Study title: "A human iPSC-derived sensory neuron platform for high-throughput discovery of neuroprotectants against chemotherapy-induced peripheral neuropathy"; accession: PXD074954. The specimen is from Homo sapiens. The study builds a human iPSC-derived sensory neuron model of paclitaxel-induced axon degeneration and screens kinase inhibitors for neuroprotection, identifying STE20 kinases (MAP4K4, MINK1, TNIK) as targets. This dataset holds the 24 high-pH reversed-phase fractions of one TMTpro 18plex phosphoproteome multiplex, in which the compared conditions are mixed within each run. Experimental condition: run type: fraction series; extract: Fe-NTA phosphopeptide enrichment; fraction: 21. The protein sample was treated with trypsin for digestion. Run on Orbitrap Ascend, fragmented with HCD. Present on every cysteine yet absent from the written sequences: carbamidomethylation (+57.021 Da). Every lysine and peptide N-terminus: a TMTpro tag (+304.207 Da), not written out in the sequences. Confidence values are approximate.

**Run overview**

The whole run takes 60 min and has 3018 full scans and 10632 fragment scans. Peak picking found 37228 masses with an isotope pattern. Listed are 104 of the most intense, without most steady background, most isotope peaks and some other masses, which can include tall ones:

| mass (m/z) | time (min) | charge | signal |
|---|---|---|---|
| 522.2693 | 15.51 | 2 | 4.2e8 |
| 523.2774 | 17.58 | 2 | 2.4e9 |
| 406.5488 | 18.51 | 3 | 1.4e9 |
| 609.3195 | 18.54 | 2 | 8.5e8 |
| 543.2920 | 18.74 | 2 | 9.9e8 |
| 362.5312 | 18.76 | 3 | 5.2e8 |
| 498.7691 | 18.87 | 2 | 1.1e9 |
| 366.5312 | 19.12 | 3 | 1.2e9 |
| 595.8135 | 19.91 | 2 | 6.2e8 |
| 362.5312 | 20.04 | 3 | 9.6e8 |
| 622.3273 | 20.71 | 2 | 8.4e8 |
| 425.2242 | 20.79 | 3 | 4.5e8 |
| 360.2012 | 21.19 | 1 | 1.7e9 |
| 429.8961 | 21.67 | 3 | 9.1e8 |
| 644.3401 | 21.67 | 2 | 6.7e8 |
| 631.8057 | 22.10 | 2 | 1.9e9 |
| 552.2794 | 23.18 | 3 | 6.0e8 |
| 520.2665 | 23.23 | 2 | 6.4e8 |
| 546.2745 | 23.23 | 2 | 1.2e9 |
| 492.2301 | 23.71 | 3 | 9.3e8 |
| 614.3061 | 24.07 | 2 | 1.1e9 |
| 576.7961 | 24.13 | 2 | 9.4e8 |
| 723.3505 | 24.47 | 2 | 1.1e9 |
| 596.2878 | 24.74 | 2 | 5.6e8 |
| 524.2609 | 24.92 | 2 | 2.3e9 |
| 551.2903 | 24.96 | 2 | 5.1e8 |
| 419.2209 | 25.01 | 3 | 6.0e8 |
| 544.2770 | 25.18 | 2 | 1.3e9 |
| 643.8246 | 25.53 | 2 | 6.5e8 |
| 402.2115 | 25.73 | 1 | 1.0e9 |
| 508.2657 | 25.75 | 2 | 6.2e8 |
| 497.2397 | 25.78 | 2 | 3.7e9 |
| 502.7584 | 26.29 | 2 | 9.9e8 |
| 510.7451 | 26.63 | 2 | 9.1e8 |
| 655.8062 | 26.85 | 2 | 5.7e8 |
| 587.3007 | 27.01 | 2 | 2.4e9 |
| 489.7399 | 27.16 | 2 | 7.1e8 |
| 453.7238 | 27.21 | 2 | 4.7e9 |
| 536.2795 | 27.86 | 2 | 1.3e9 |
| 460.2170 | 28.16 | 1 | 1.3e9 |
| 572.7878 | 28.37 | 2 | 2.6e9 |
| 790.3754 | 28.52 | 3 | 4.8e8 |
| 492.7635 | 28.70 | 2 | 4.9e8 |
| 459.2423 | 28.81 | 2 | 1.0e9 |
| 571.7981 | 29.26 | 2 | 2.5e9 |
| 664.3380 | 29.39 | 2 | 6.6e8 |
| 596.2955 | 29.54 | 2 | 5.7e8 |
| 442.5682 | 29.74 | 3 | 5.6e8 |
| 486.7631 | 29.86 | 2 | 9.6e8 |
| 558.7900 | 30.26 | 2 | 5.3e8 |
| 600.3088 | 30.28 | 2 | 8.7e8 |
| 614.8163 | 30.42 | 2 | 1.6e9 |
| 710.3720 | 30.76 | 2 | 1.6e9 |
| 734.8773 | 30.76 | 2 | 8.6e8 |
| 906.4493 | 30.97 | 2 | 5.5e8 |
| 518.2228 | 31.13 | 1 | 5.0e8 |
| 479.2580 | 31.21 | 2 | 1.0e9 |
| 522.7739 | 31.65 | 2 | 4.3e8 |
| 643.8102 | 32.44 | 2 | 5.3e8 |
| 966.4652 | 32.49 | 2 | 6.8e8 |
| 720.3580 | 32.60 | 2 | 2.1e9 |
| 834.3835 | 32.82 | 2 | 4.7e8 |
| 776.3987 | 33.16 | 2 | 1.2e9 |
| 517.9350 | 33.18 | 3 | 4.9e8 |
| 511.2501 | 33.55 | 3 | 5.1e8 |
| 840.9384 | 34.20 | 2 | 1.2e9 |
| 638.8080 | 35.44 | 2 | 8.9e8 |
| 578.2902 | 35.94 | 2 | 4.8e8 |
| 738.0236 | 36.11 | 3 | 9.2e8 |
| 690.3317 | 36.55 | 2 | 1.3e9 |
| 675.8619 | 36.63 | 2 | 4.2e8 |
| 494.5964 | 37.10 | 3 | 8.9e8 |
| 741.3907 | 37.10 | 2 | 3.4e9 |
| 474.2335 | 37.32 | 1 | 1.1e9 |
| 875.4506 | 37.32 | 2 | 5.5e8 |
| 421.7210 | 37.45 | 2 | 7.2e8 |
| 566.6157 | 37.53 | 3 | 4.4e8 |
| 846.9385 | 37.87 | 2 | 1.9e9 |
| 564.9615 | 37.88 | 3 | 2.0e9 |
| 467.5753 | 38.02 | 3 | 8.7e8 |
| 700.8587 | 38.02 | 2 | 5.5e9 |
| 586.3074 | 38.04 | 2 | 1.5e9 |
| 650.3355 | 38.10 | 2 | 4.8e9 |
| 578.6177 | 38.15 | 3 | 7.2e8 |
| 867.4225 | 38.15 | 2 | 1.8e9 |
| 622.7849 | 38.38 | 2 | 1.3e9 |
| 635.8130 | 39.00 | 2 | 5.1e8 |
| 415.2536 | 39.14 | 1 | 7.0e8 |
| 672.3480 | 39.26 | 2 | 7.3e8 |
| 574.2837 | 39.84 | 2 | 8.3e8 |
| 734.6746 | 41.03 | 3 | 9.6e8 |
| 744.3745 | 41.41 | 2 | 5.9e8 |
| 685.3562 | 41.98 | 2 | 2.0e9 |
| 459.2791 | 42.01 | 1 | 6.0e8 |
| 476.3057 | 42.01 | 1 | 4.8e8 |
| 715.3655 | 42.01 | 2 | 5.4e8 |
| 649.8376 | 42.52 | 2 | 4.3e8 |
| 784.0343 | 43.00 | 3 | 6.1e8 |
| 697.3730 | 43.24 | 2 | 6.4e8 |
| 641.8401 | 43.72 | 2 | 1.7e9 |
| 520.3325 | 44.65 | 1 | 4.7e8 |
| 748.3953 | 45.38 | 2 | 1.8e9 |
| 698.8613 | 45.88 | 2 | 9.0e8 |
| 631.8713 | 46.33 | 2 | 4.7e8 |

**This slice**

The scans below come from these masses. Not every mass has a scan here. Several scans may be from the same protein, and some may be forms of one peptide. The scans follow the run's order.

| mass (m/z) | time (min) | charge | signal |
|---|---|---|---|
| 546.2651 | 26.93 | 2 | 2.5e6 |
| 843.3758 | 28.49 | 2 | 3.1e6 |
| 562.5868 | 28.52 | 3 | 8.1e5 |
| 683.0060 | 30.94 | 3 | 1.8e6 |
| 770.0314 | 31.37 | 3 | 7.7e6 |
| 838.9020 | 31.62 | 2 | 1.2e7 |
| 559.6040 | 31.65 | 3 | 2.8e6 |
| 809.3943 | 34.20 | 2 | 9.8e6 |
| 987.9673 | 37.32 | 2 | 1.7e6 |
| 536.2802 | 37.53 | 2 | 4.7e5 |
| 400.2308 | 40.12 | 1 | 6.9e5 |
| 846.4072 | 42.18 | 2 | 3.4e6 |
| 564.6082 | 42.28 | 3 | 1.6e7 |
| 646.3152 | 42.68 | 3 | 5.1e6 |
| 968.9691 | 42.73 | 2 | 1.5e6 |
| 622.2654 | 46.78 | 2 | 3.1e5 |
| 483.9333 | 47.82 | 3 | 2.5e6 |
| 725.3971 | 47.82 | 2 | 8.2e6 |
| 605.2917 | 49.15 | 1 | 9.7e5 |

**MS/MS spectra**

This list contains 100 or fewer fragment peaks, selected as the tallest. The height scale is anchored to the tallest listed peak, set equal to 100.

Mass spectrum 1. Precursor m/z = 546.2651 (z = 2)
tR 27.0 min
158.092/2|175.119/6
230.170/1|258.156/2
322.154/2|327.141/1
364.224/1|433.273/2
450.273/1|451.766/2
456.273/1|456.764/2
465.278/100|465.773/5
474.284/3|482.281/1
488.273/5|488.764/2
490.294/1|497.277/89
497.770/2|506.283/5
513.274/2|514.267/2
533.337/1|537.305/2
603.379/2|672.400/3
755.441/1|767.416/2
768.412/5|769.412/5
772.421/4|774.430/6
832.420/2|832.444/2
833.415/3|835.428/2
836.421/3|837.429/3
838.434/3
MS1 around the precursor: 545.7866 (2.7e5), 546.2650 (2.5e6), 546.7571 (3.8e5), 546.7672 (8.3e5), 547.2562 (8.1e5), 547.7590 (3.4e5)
Ranking: unidentified

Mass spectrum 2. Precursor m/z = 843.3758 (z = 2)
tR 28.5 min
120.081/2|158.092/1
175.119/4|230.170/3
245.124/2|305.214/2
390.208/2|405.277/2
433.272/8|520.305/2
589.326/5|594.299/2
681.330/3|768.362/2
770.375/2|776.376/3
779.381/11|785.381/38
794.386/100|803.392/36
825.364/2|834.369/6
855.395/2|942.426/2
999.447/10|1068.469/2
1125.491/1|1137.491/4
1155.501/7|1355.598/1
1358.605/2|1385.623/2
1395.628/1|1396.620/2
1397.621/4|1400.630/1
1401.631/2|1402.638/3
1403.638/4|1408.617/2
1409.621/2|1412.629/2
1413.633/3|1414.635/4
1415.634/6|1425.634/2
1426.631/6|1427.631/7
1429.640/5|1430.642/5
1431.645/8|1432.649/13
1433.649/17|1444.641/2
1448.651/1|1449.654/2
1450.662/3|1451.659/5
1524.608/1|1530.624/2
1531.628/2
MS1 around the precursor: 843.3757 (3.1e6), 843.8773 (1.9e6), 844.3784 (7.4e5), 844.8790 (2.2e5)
Ranking: {"QSS[Phospho]GSSSSGFGASR": 0.98}
Fragment matches: F immonium = 120.081; y1-NH3 = 158.092; y1 = 175.119; y2-NH3 = 245.124; tag ion = 305.214; y4 = 390.208; a1 = 405.277; b1 = 433.272; b2 = 520.305; b3-H3PO4 = 589.326; y6 = 594.299; y7 = 681.330; y8 = 768.362; prec-H3PO4++ = 794.386; prec-H2O++ = 834.369; y9 = 855.395; y10 = 942.426; y11 = 999.447; y12-H3PO4 = 1068.469; y13-H3PO4 = 1155.501

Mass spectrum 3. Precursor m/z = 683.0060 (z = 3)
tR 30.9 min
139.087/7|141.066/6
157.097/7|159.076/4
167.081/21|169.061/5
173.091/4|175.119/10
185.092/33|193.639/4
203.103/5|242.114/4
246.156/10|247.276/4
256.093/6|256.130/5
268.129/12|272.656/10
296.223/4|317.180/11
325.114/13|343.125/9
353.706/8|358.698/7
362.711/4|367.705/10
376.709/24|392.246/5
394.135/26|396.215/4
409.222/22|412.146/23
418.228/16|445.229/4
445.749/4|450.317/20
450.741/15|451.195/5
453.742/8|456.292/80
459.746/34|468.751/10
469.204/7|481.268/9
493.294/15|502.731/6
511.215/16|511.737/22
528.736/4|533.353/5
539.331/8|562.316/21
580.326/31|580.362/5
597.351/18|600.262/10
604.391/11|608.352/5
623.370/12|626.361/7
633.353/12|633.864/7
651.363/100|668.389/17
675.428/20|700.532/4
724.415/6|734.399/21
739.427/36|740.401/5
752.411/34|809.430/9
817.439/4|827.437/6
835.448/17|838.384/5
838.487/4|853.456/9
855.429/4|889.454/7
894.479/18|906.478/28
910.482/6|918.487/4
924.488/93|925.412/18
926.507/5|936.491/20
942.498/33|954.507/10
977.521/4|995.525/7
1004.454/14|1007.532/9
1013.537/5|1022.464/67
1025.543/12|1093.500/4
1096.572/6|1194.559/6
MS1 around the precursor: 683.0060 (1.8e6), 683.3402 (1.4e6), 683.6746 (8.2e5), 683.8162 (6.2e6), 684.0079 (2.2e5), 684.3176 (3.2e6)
Ranking: {"STSATTTAPSNST[Phospho]PIAR": 0.95}
Fragment matches: internal SA-H2O = 141.066; internal PS-CO = 157.097; internal SA = 159.076; internal PS-H2O = 167.081; internal AT = 173.091; y1 = 175.119; internal PS = 185.092; internal TT = 203.103; y2 = 246.156; internal APS = 256.130; b1 = 392.246; y4 = 456.292; b2 = 493.294; y9-H2O++ = 502.731; y9++ = 511.737; y5-H3PO4 = 539.331; b3-H2O = 562.316; b3 = 580.326; a4 = 623.370; y6-H3PO4 = 626.361; b4-H2O = 633.353; b4 = 651.363; a5 = 724.415; b5-H2O = 734.399; y7-H3PO4 = 740.401; b5 = 752.411; y8-H3PO4 = 827.437; b6-H2O = 835.448; y7 = 838.384; b6 = 853.456; y9-H3PO4 = 924.488; y8 = 925.412; a7 = 926.507; b7-H2O = 936.491; b7 = 954.507; y10-H3PO4 = 995.525; y9-H2O = 1004.454; b8-H2O = 1007.532; y9 = 1022.464; b8 = 1025.543; y10 = 1093.500; y11-H3PO4 = 1096.572; y11 = 1194.559

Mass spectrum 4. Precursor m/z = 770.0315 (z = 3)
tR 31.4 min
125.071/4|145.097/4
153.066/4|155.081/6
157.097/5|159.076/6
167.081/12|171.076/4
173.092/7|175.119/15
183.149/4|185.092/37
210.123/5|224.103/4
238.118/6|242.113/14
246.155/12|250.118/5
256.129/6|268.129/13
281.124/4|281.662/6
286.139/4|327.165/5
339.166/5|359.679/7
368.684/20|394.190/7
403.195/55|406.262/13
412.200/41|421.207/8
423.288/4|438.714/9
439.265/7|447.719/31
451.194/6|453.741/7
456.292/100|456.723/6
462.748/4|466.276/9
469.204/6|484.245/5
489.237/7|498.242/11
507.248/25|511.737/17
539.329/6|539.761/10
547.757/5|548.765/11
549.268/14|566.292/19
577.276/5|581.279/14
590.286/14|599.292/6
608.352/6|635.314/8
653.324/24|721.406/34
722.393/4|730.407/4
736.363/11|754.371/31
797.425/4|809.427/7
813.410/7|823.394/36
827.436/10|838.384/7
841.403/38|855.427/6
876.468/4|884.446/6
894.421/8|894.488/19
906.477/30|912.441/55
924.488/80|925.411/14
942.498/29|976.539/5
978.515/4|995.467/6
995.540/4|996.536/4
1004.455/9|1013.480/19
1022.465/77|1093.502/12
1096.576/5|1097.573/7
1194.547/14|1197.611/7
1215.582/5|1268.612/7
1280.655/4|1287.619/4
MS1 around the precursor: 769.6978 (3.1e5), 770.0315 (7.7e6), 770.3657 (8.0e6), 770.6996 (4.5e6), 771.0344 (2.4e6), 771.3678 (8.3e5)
Against scan 3, this peptide measures about 261.08 Da heavier. The peaks in common include that scan's y2, y4, y7, y8, y9, y9++, y10 and y11. Moved by the same mass: scan 3's b1 to 653.324 (b3 here), b2 to 754.371 (b4 here), b3 to 841.403 (b5 here), b4 to 912.441 (b6 here), b5 to 1013.480 (b7 here).
Ranking: {"TCSTSATTTAPSNST[Phospho]PIAR": 0.95, "TCSTSATTTAPSNS[Phospho]TPIAR": 0.05}
These differ only in where the modification sits.
Fragment matches for the first candidate: internal AT-CO = 145.097; internal AT-H2O = 155.081; internal PS-CO = 157.097; internal SA = 159.076; internal PS-H2O = 167.081; internal AT = 173.092; y1 = 175.119; internal PS = 185.092; internal APS-H2O = 238.118; y2 = 246.155; internal APS = 256.129; b1 = 406.262; y4-NH3 = 439.265; y4 = 456.292; y9-H3PO4++ = 462.748; y9++ = 511.737; y5-H3PO4 = 539.329; b2 = 566.292; b3-H2O = 635.314; b3 = 653.324; b4-H2O = 736.363; b4 = 754.371; a5 = 813.410; b5-H2O = 823.394; y8-H3PO4 = 827.436; y7 = 838.384; b5 = 841.403; a6 = 884.446; b6 = 912.441; y9-H3PO4 = 924.488; y8 = 925.411; y9-H2O = 1004.455; b7 = 1013.480; y9 = 1022.465; y10 = 1093.502; y11-H3PO4 = 1096.576; y11 = 1194.547; y12-H3PO4 = 1197.611; b9 = 1215.582; b10-H2O = 1268.612

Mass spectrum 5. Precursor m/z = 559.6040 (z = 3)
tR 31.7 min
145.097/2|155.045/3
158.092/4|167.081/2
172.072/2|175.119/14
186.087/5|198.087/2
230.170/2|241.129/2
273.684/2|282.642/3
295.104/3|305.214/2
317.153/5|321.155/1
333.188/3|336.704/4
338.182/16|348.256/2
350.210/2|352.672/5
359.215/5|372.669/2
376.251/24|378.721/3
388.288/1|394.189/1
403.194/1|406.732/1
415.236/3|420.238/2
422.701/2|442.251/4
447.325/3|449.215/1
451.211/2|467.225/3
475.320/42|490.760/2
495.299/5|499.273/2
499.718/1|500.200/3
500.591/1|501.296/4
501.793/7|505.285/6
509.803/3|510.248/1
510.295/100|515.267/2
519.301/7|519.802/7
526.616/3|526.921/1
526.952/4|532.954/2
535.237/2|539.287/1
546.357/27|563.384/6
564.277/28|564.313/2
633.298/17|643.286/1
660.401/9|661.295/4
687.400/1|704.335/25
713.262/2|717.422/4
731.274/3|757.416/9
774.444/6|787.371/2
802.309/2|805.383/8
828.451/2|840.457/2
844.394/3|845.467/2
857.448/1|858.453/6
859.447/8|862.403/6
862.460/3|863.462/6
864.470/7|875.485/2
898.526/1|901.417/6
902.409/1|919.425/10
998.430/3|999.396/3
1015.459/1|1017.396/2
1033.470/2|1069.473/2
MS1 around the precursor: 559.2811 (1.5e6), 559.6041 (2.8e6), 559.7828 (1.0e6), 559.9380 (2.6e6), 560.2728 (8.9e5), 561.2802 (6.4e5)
Ranking: {"AVANGGTAS[Phospho]PEYR": 0.99}
Fragment matches: y1-NH3 = 158.092; internal NG = 172.072; y1 = 175.119; internal AN = 186.087; y4++ = 282.642; tag ion = 305.214; y5-H3PO4++ = 317.153; y2-NH3 = 321.155; y2 = 338.182; a1 = 348.256; y6-H3PO4++ = 352.672; b1 = 376.251; y7-H3PO4++ = 403.194; a2 = 447.325; y3-H2O = 449.215; y3 = 467.225; b2 = 475.320; y9-H2O++ = 500.200; b3 = 546.357; y4 = 564.277; y5-H3PO4 = 633.298; b4 = 660.401; y6-H3PO4 = 704.335; y5-H2O = 713.262; b5 = 717.422; y5 = 731.274; b6-NH3 = 757.416; b6 = 774.444; y6 = 802.309; y7-H3PO4 = 805.383; y8-H3PO4 = 862.403; b7 = 875.485; y9-H3PO4 = 919.425; y9-H2O = 999.396; y9 = 1017.396; y10-H3PO4 = 1033.470

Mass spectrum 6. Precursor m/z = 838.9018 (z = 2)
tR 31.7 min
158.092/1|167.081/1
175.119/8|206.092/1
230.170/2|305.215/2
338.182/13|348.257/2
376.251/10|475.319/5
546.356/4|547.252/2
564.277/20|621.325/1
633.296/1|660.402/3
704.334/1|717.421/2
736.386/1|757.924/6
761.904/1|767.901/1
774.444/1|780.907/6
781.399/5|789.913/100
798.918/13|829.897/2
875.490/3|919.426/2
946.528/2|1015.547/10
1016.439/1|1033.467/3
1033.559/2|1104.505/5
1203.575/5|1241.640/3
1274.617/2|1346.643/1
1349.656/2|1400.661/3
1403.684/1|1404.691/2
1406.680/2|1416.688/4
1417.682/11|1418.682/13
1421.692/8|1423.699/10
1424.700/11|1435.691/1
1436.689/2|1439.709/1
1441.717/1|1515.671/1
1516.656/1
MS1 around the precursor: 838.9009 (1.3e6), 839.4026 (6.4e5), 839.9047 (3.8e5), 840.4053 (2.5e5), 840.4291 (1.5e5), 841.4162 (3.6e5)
Same neutral mass as scan 5, in a different charge state and at about the same time. Shared peaks include that scan's b3, b4, b5, b6, b7, y1, y2 and y4.
Ranking: {"AVANGGTAS[Phospho]PEYR": 0.99}
Fragment matches: y1-NH3 = 158.092; y1 = 175.119; tag ion = 305.215; y2 = 338.182; a1 = 348.257; b1 = 376.251; b2 = 475.319; b3 = 546.356; y4-NH3 = 547.252; y4 = 564.277; y5-H3PO4 = 633.296; b4 = 660.402; y6-H3PO4 = 704.334; b5 = 717.421; b6 = 774.444; prec-H3PO4++ = 789.913; prec-H2O++ = 829.897; b7 = 875.490; y9-H3PO4 = 919.426; b8 = 946.528; b9-H3PO4 = 1015.547; y10-H3PO4 = 1033.467; y11-H3PO4 = 1104.505; y12-H3PO4 = 1203.575; b11-H3PO4 = 1241.640

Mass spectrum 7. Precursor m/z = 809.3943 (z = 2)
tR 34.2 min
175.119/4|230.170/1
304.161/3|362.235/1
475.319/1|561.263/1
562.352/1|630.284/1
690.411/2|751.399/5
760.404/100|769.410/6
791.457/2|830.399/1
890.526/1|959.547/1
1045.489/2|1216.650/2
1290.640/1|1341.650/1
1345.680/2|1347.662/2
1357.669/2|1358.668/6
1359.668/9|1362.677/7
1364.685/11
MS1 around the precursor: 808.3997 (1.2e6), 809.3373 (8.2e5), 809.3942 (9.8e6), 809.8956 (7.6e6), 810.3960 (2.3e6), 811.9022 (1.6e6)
Ranking: {"GLSQTVS[Phospho]QEER": 0.99}
Fragment matches: y1 = 175.119; y2 = 304.161; b1 = 362.235; b2 = 475.319; y4 = 561.263; b3 = 562.352; y5-H3PO4 = 630.284; b4 = 690.411; prec-H3PO4++ = 760.404; b5 = 791.457; y7-H3PO4 = 830.399; b6 = 890.526; b7-H3PO4 = 959.547; y9-H3PO4 = 1045.489; b9-H3PO4 = 1216.650; b10-H3PO4 = 1345.680

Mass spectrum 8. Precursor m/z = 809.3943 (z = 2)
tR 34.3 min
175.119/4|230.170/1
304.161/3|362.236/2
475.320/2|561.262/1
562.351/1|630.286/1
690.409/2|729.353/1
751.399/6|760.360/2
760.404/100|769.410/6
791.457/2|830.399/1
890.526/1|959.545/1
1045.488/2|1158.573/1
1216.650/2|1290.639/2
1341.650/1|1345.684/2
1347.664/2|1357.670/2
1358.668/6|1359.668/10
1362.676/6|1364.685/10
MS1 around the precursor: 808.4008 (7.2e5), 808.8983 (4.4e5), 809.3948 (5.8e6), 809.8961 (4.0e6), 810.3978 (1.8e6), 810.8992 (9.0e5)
Same precursor as scan 7 and at about the same time. Recurring here: scan 7's b2, b3, b4, b5, b6, y1, y2 and y4.
Ranking: {"GLSQTVS[Phospho]QEER": 0.99}
Fragment matches: y1 = 175.119; y2 = 304.161; b1 = 362.236; b2 = 475.320; y4 = 561.262; b3 = 562.351; y5-H3PO4 = 630.286; b4 = 690.409; y6-H3PO4 = 729.353; prec-H3PO4++ = 760.404; b5 = 791.457; y7-H3PO4 = 830.399; b6 = 890.526; b7-H3PO4 = 959.545; y9-H3PO4 = 1045.488; y10-H3PO4 = 1158.573; b9-H3PO4 = 1216.650; b10-H3PO4 = 1345.684

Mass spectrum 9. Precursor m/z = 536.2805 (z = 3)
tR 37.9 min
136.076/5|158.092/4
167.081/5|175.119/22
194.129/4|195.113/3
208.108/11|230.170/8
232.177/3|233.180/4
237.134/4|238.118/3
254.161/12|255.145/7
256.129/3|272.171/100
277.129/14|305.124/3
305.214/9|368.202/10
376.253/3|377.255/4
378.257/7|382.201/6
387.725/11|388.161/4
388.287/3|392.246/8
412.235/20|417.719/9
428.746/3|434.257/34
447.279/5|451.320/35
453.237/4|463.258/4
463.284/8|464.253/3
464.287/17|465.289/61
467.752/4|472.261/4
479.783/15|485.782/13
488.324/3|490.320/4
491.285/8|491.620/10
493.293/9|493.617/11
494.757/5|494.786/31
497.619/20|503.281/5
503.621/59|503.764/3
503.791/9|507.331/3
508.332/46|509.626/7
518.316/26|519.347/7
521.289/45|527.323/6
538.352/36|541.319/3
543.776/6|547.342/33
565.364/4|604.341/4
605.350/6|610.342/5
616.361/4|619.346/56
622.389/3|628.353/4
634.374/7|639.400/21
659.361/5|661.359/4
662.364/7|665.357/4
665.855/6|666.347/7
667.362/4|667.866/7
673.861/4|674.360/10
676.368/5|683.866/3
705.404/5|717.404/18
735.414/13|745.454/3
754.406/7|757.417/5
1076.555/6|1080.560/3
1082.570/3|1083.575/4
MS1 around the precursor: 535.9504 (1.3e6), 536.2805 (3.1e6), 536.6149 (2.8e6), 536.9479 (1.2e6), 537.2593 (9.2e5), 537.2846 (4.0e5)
Ranking: {"SEPRPPISS[Phospho]PR": 0.98}
Fragment matches: y1-NH3 = 158.092; y1 = 175.119; y2-H2O = 254.161; y2-NH3 = 255.145; y2 = 272.171; tag ion = 305.214; b4++ = 387.725; b1 = 392.246; a2 = 493.293; y9-H3PO4++ = 494.786; b2-H2O = 503.281; prec-H3PO4+++ = 503.621; b2 = 521.289; b7++ = 541.319; y9++ = 543.776; b9-H3PO4++ = 619.346; b10-H3PO4++ = 667.866; y7-H3PO4 = 735.414; b4-NH3 = 757.417

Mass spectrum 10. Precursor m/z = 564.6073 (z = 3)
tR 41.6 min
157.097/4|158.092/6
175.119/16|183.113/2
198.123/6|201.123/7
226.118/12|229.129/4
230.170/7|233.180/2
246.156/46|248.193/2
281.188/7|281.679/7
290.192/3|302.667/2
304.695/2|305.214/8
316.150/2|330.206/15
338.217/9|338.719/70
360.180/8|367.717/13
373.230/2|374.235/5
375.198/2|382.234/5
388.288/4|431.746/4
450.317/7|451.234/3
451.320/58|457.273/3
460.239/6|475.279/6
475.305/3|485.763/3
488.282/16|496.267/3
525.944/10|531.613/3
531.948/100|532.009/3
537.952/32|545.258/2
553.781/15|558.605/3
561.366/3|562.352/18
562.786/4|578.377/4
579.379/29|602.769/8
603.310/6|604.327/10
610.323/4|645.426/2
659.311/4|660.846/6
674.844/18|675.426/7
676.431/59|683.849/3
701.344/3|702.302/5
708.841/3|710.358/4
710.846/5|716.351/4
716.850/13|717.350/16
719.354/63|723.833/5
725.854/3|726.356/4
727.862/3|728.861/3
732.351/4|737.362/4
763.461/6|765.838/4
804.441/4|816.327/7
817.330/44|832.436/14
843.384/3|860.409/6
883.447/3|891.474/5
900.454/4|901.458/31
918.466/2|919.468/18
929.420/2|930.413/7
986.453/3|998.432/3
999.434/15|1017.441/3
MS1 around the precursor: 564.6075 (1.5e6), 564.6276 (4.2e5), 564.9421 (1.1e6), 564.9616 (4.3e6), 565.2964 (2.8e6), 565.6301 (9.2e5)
Ranking: {"FRGS[Phospho]QEDLEAR": 0.99}
Fragment matches: y1-NH3 = 158.092; y1 = 175.119; y2-NH3 = 229.129; y2 = 246.156; b2++ = 304.695; tag ion = 305.214; b4-H3PO4++ = 367.717; y3 = 375.198; b5-H3PO4++ = 431.746; y4 = 488.282; b6-H3PO4++ = 496.267; prec-H3PO4+++ = 531.948; b6++ = 545.258; b7-H3PO4++ = 553.781; prec-H2O+++ = 558.605; b7++ = 602.769; y5 = 603.310; b8-H3PO4++ = 610.323; b8++ = 659.311; b9-H3PO4++ = 674.844; b10-H3PO4++ = 710.358; b9++ = 723.833; y6 = 732.351; y7-NH3 = 843.384; y7 = 860.409; y9-H3PO4 = 986.453

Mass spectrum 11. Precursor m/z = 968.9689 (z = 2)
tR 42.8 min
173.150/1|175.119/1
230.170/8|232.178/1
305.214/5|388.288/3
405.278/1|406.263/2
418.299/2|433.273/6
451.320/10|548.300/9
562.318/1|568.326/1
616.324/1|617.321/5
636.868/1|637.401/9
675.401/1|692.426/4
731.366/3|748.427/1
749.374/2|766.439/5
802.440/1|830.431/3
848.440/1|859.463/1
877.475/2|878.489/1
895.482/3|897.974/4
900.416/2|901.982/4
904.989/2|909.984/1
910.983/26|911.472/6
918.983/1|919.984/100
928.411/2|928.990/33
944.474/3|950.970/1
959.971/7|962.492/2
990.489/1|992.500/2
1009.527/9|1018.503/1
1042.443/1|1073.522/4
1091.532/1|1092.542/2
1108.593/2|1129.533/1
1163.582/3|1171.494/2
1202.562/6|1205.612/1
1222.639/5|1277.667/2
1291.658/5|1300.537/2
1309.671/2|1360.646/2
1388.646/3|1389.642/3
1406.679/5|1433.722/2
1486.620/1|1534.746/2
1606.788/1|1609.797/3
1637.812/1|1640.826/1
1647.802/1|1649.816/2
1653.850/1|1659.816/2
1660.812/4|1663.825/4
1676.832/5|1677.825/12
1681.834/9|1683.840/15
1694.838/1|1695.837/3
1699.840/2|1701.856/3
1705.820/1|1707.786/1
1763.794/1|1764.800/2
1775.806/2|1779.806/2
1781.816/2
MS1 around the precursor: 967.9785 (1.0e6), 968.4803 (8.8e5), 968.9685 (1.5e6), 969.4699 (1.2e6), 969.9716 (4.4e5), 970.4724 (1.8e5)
Ranking: {"QDS[Phospho]NVNEEWK": 0.99}
Fragment matches: tag ion = 305.214; a1 = 405.278; b1 = 433.273; y1 = 451.320; b2 = 548.300; b3-H3PO4 = 617.321; y2 = 637.401; b4-H3PO4 = 731.366; y3-H2O = 748.427; y3 = 766.439; b5-H3PO4 = 830.431; y4-H2O = 877.475; y4 = 895.482; a5 = 900.416; prec-H3PO4++ = 919.984; b5 = 928.411; b6-H3PO4 = 944.474; prec-H2O++ = 959.971; y5-NH3 = 992.500; y5 = 1009.527; b6 = 1042.443; b7-H3PO4 = 1073.522; y6 = 1108.593; b7 = 1171.494; b8-H3PO4 = 1202.562; y7-NH3 = 1205.612; y7 = 1222.639; y8-H3PO4 = 1291.658; b8 = 1300.537; b9-H3PO4 = 1388.646; y8 = 1389.642; y9-H3PO4 = 1406.679; b9 = 1486.620

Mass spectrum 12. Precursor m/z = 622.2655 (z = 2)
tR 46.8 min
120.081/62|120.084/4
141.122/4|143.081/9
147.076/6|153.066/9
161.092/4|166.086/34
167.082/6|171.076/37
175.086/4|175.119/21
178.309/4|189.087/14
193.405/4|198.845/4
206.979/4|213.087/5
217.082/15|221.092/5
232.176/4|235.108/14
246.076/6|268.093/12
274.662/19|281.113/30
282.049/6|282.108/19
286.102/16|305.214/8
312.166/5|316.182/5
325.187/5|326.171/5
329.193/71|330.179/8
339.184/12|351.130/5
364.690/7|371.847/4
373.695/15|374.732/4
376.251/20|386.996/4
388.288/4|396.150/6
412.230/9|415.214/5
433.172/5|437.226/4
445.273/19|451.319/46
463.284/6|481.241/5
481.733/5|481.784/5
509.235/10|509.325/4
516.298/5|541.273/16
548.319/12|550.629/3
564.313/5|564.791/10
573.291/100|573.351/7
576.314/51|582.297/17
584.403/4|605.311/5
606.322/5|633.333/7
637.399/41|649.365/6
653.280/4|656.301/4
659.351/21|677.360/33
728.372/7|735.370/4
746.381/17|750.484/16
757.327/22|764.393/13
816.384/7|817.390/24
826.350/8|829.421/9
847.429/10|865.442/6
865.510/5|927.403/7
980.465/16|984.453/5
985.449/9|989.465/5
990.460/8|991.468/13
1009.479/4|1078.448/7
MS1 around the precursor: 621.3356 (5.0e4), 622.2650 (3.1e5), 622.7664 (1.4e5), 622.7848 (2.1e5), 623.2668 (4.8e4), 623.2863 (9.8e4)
Ranking: {"AS[Phospho]MTSTDF": 0.95}
Fragment matches: F immonium = 120.081; y1 = 166.086; y2 = 281.113; tag ion = 305.214; b1 = 376.251; b2-H3PO4 = 445.273; b3-H3PO4 = 576.314; b4-H3PO4 = 677.360; b4-H2O = 757.327; b5-H3PO4 = 764.393; b6-H3PO4 = 865.442; b7-H3PO4 = 980.465; b7 = 1078.448

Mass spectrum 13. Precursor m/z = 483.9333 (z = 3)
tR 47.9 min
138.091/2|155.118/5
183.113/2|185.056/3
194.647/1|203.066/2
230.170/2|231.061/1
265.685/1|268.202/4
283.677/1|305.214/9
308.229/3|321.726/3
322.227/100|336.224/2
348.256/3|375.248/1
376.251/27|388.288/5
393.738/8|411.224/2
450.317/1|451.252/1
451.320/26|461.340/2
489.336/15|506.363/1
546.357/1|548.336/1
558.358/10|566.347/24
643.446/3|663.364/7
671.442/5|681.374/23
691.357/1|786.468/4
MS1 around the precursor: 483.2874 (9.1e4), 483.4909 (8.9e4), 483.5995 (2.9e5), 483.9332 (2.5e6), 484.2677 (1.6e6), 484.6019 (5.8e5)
Ranking: {"ALS[Phospho]LDDK": 0.99}
Fragment matches: internal DD-CO = 203.066; internal DD = 231.061; y2++ = 283.677; tag ion = 305.214; a1 = 348.256; b1 = 376.251; y1 = 451.320; a2 = 461.340; b2 = 489.336; y2-H2O = 548.336; b3-H3PO4 = 558.358; y2 = 566.347; y3-H2O = 663.364; b4-H3PO4 = 671.442; y3 = 681.374; b5-H3PO4 = 786.468

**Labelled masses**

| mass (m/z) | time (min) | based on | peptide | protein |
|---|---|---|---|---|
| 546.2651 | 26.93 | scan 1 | unassigned | - |
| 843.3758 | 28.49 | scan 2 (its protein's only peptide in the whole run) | QSS[Phospho]GSSSSGFGASR | DDX3Y (rests on one peptide) |
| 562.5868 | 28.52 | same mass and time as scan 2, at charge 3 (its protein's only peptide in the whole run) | QSS[Phospho]GSSSSGFGASR | DDX3Y (rests on one peptide) |
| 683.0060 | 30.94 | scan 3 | STSATTTAPSNST[Phospho]PIAR | CCDC88C |
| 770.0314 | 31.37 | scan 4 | TCSTSATTTAPSNST[Phospho]PIAR (site uncertain) | CCDC88C |
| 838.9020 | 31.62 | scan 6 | AVANGGTAS[Phospho]PEYR | ARHGEF26 |
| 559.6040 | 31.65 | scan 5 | AVANGGTAS[Phospho]PEYR | ARHGEF26 |
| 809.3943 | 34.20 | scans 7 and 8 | GLSQTVS[Phospho]QEER | ARHGEF26 |
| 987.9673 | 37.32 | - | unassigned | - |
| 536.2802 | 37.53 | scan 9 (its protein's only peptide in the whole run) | SEPRPPISS[Phospho]PR | RAB11FIP1 (rests on one peptide) |
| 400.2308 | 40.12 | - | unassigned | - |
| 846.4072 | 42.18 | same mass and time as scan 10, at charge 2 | FRGS[Phospho]QEDLEAR | INPP5E |
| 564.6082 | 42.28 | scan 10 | FRGS[Phospho]QEDLEAR | INPP5E |
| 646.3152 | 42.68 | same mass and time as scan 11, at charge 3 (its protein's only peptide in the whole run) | QDS[Phospho]NVNEEWK | PIK3R4 (rests on one peptide) |
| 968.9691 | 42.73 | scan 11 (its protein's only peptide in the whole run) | QDS[Phospho]NVNEEWK | PIK3R4 (rests on one peptide) |
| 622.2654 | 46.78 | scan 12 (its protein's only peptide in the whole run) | AS[Phospho]MTSTDF | CPT1C (rests on one peptide) |
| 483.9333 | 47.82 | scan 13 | ALS[Phospho]LDDK | INPP5E |
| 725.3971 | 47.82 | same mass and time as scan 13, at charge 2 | ALS[Phospho]LDDK | INPP5E |
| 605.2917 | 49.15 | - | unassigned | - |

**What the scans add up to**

- Scans 3 and 4: 2 peptides of Protein Daple (CCDC88C, Q9P219). These scans cover residues 1519-1537 of its 2028 residues.
- Scans 5, 6, 7 and 8: 2 peptides of Rho guanine nucleotide exchange factor 26 (ARHGEF26, Q96DR7). These scans cover residues 90-102 and 428-438 of its 871 residues.
- Scans 10 and 13: 2 peptides of Phosphatidylinositol polyphosphate 5-phosphatase type IV (INPP5E, Q9NRR6). These scans cover residues 83-89 and 96-106 of its 644 residues.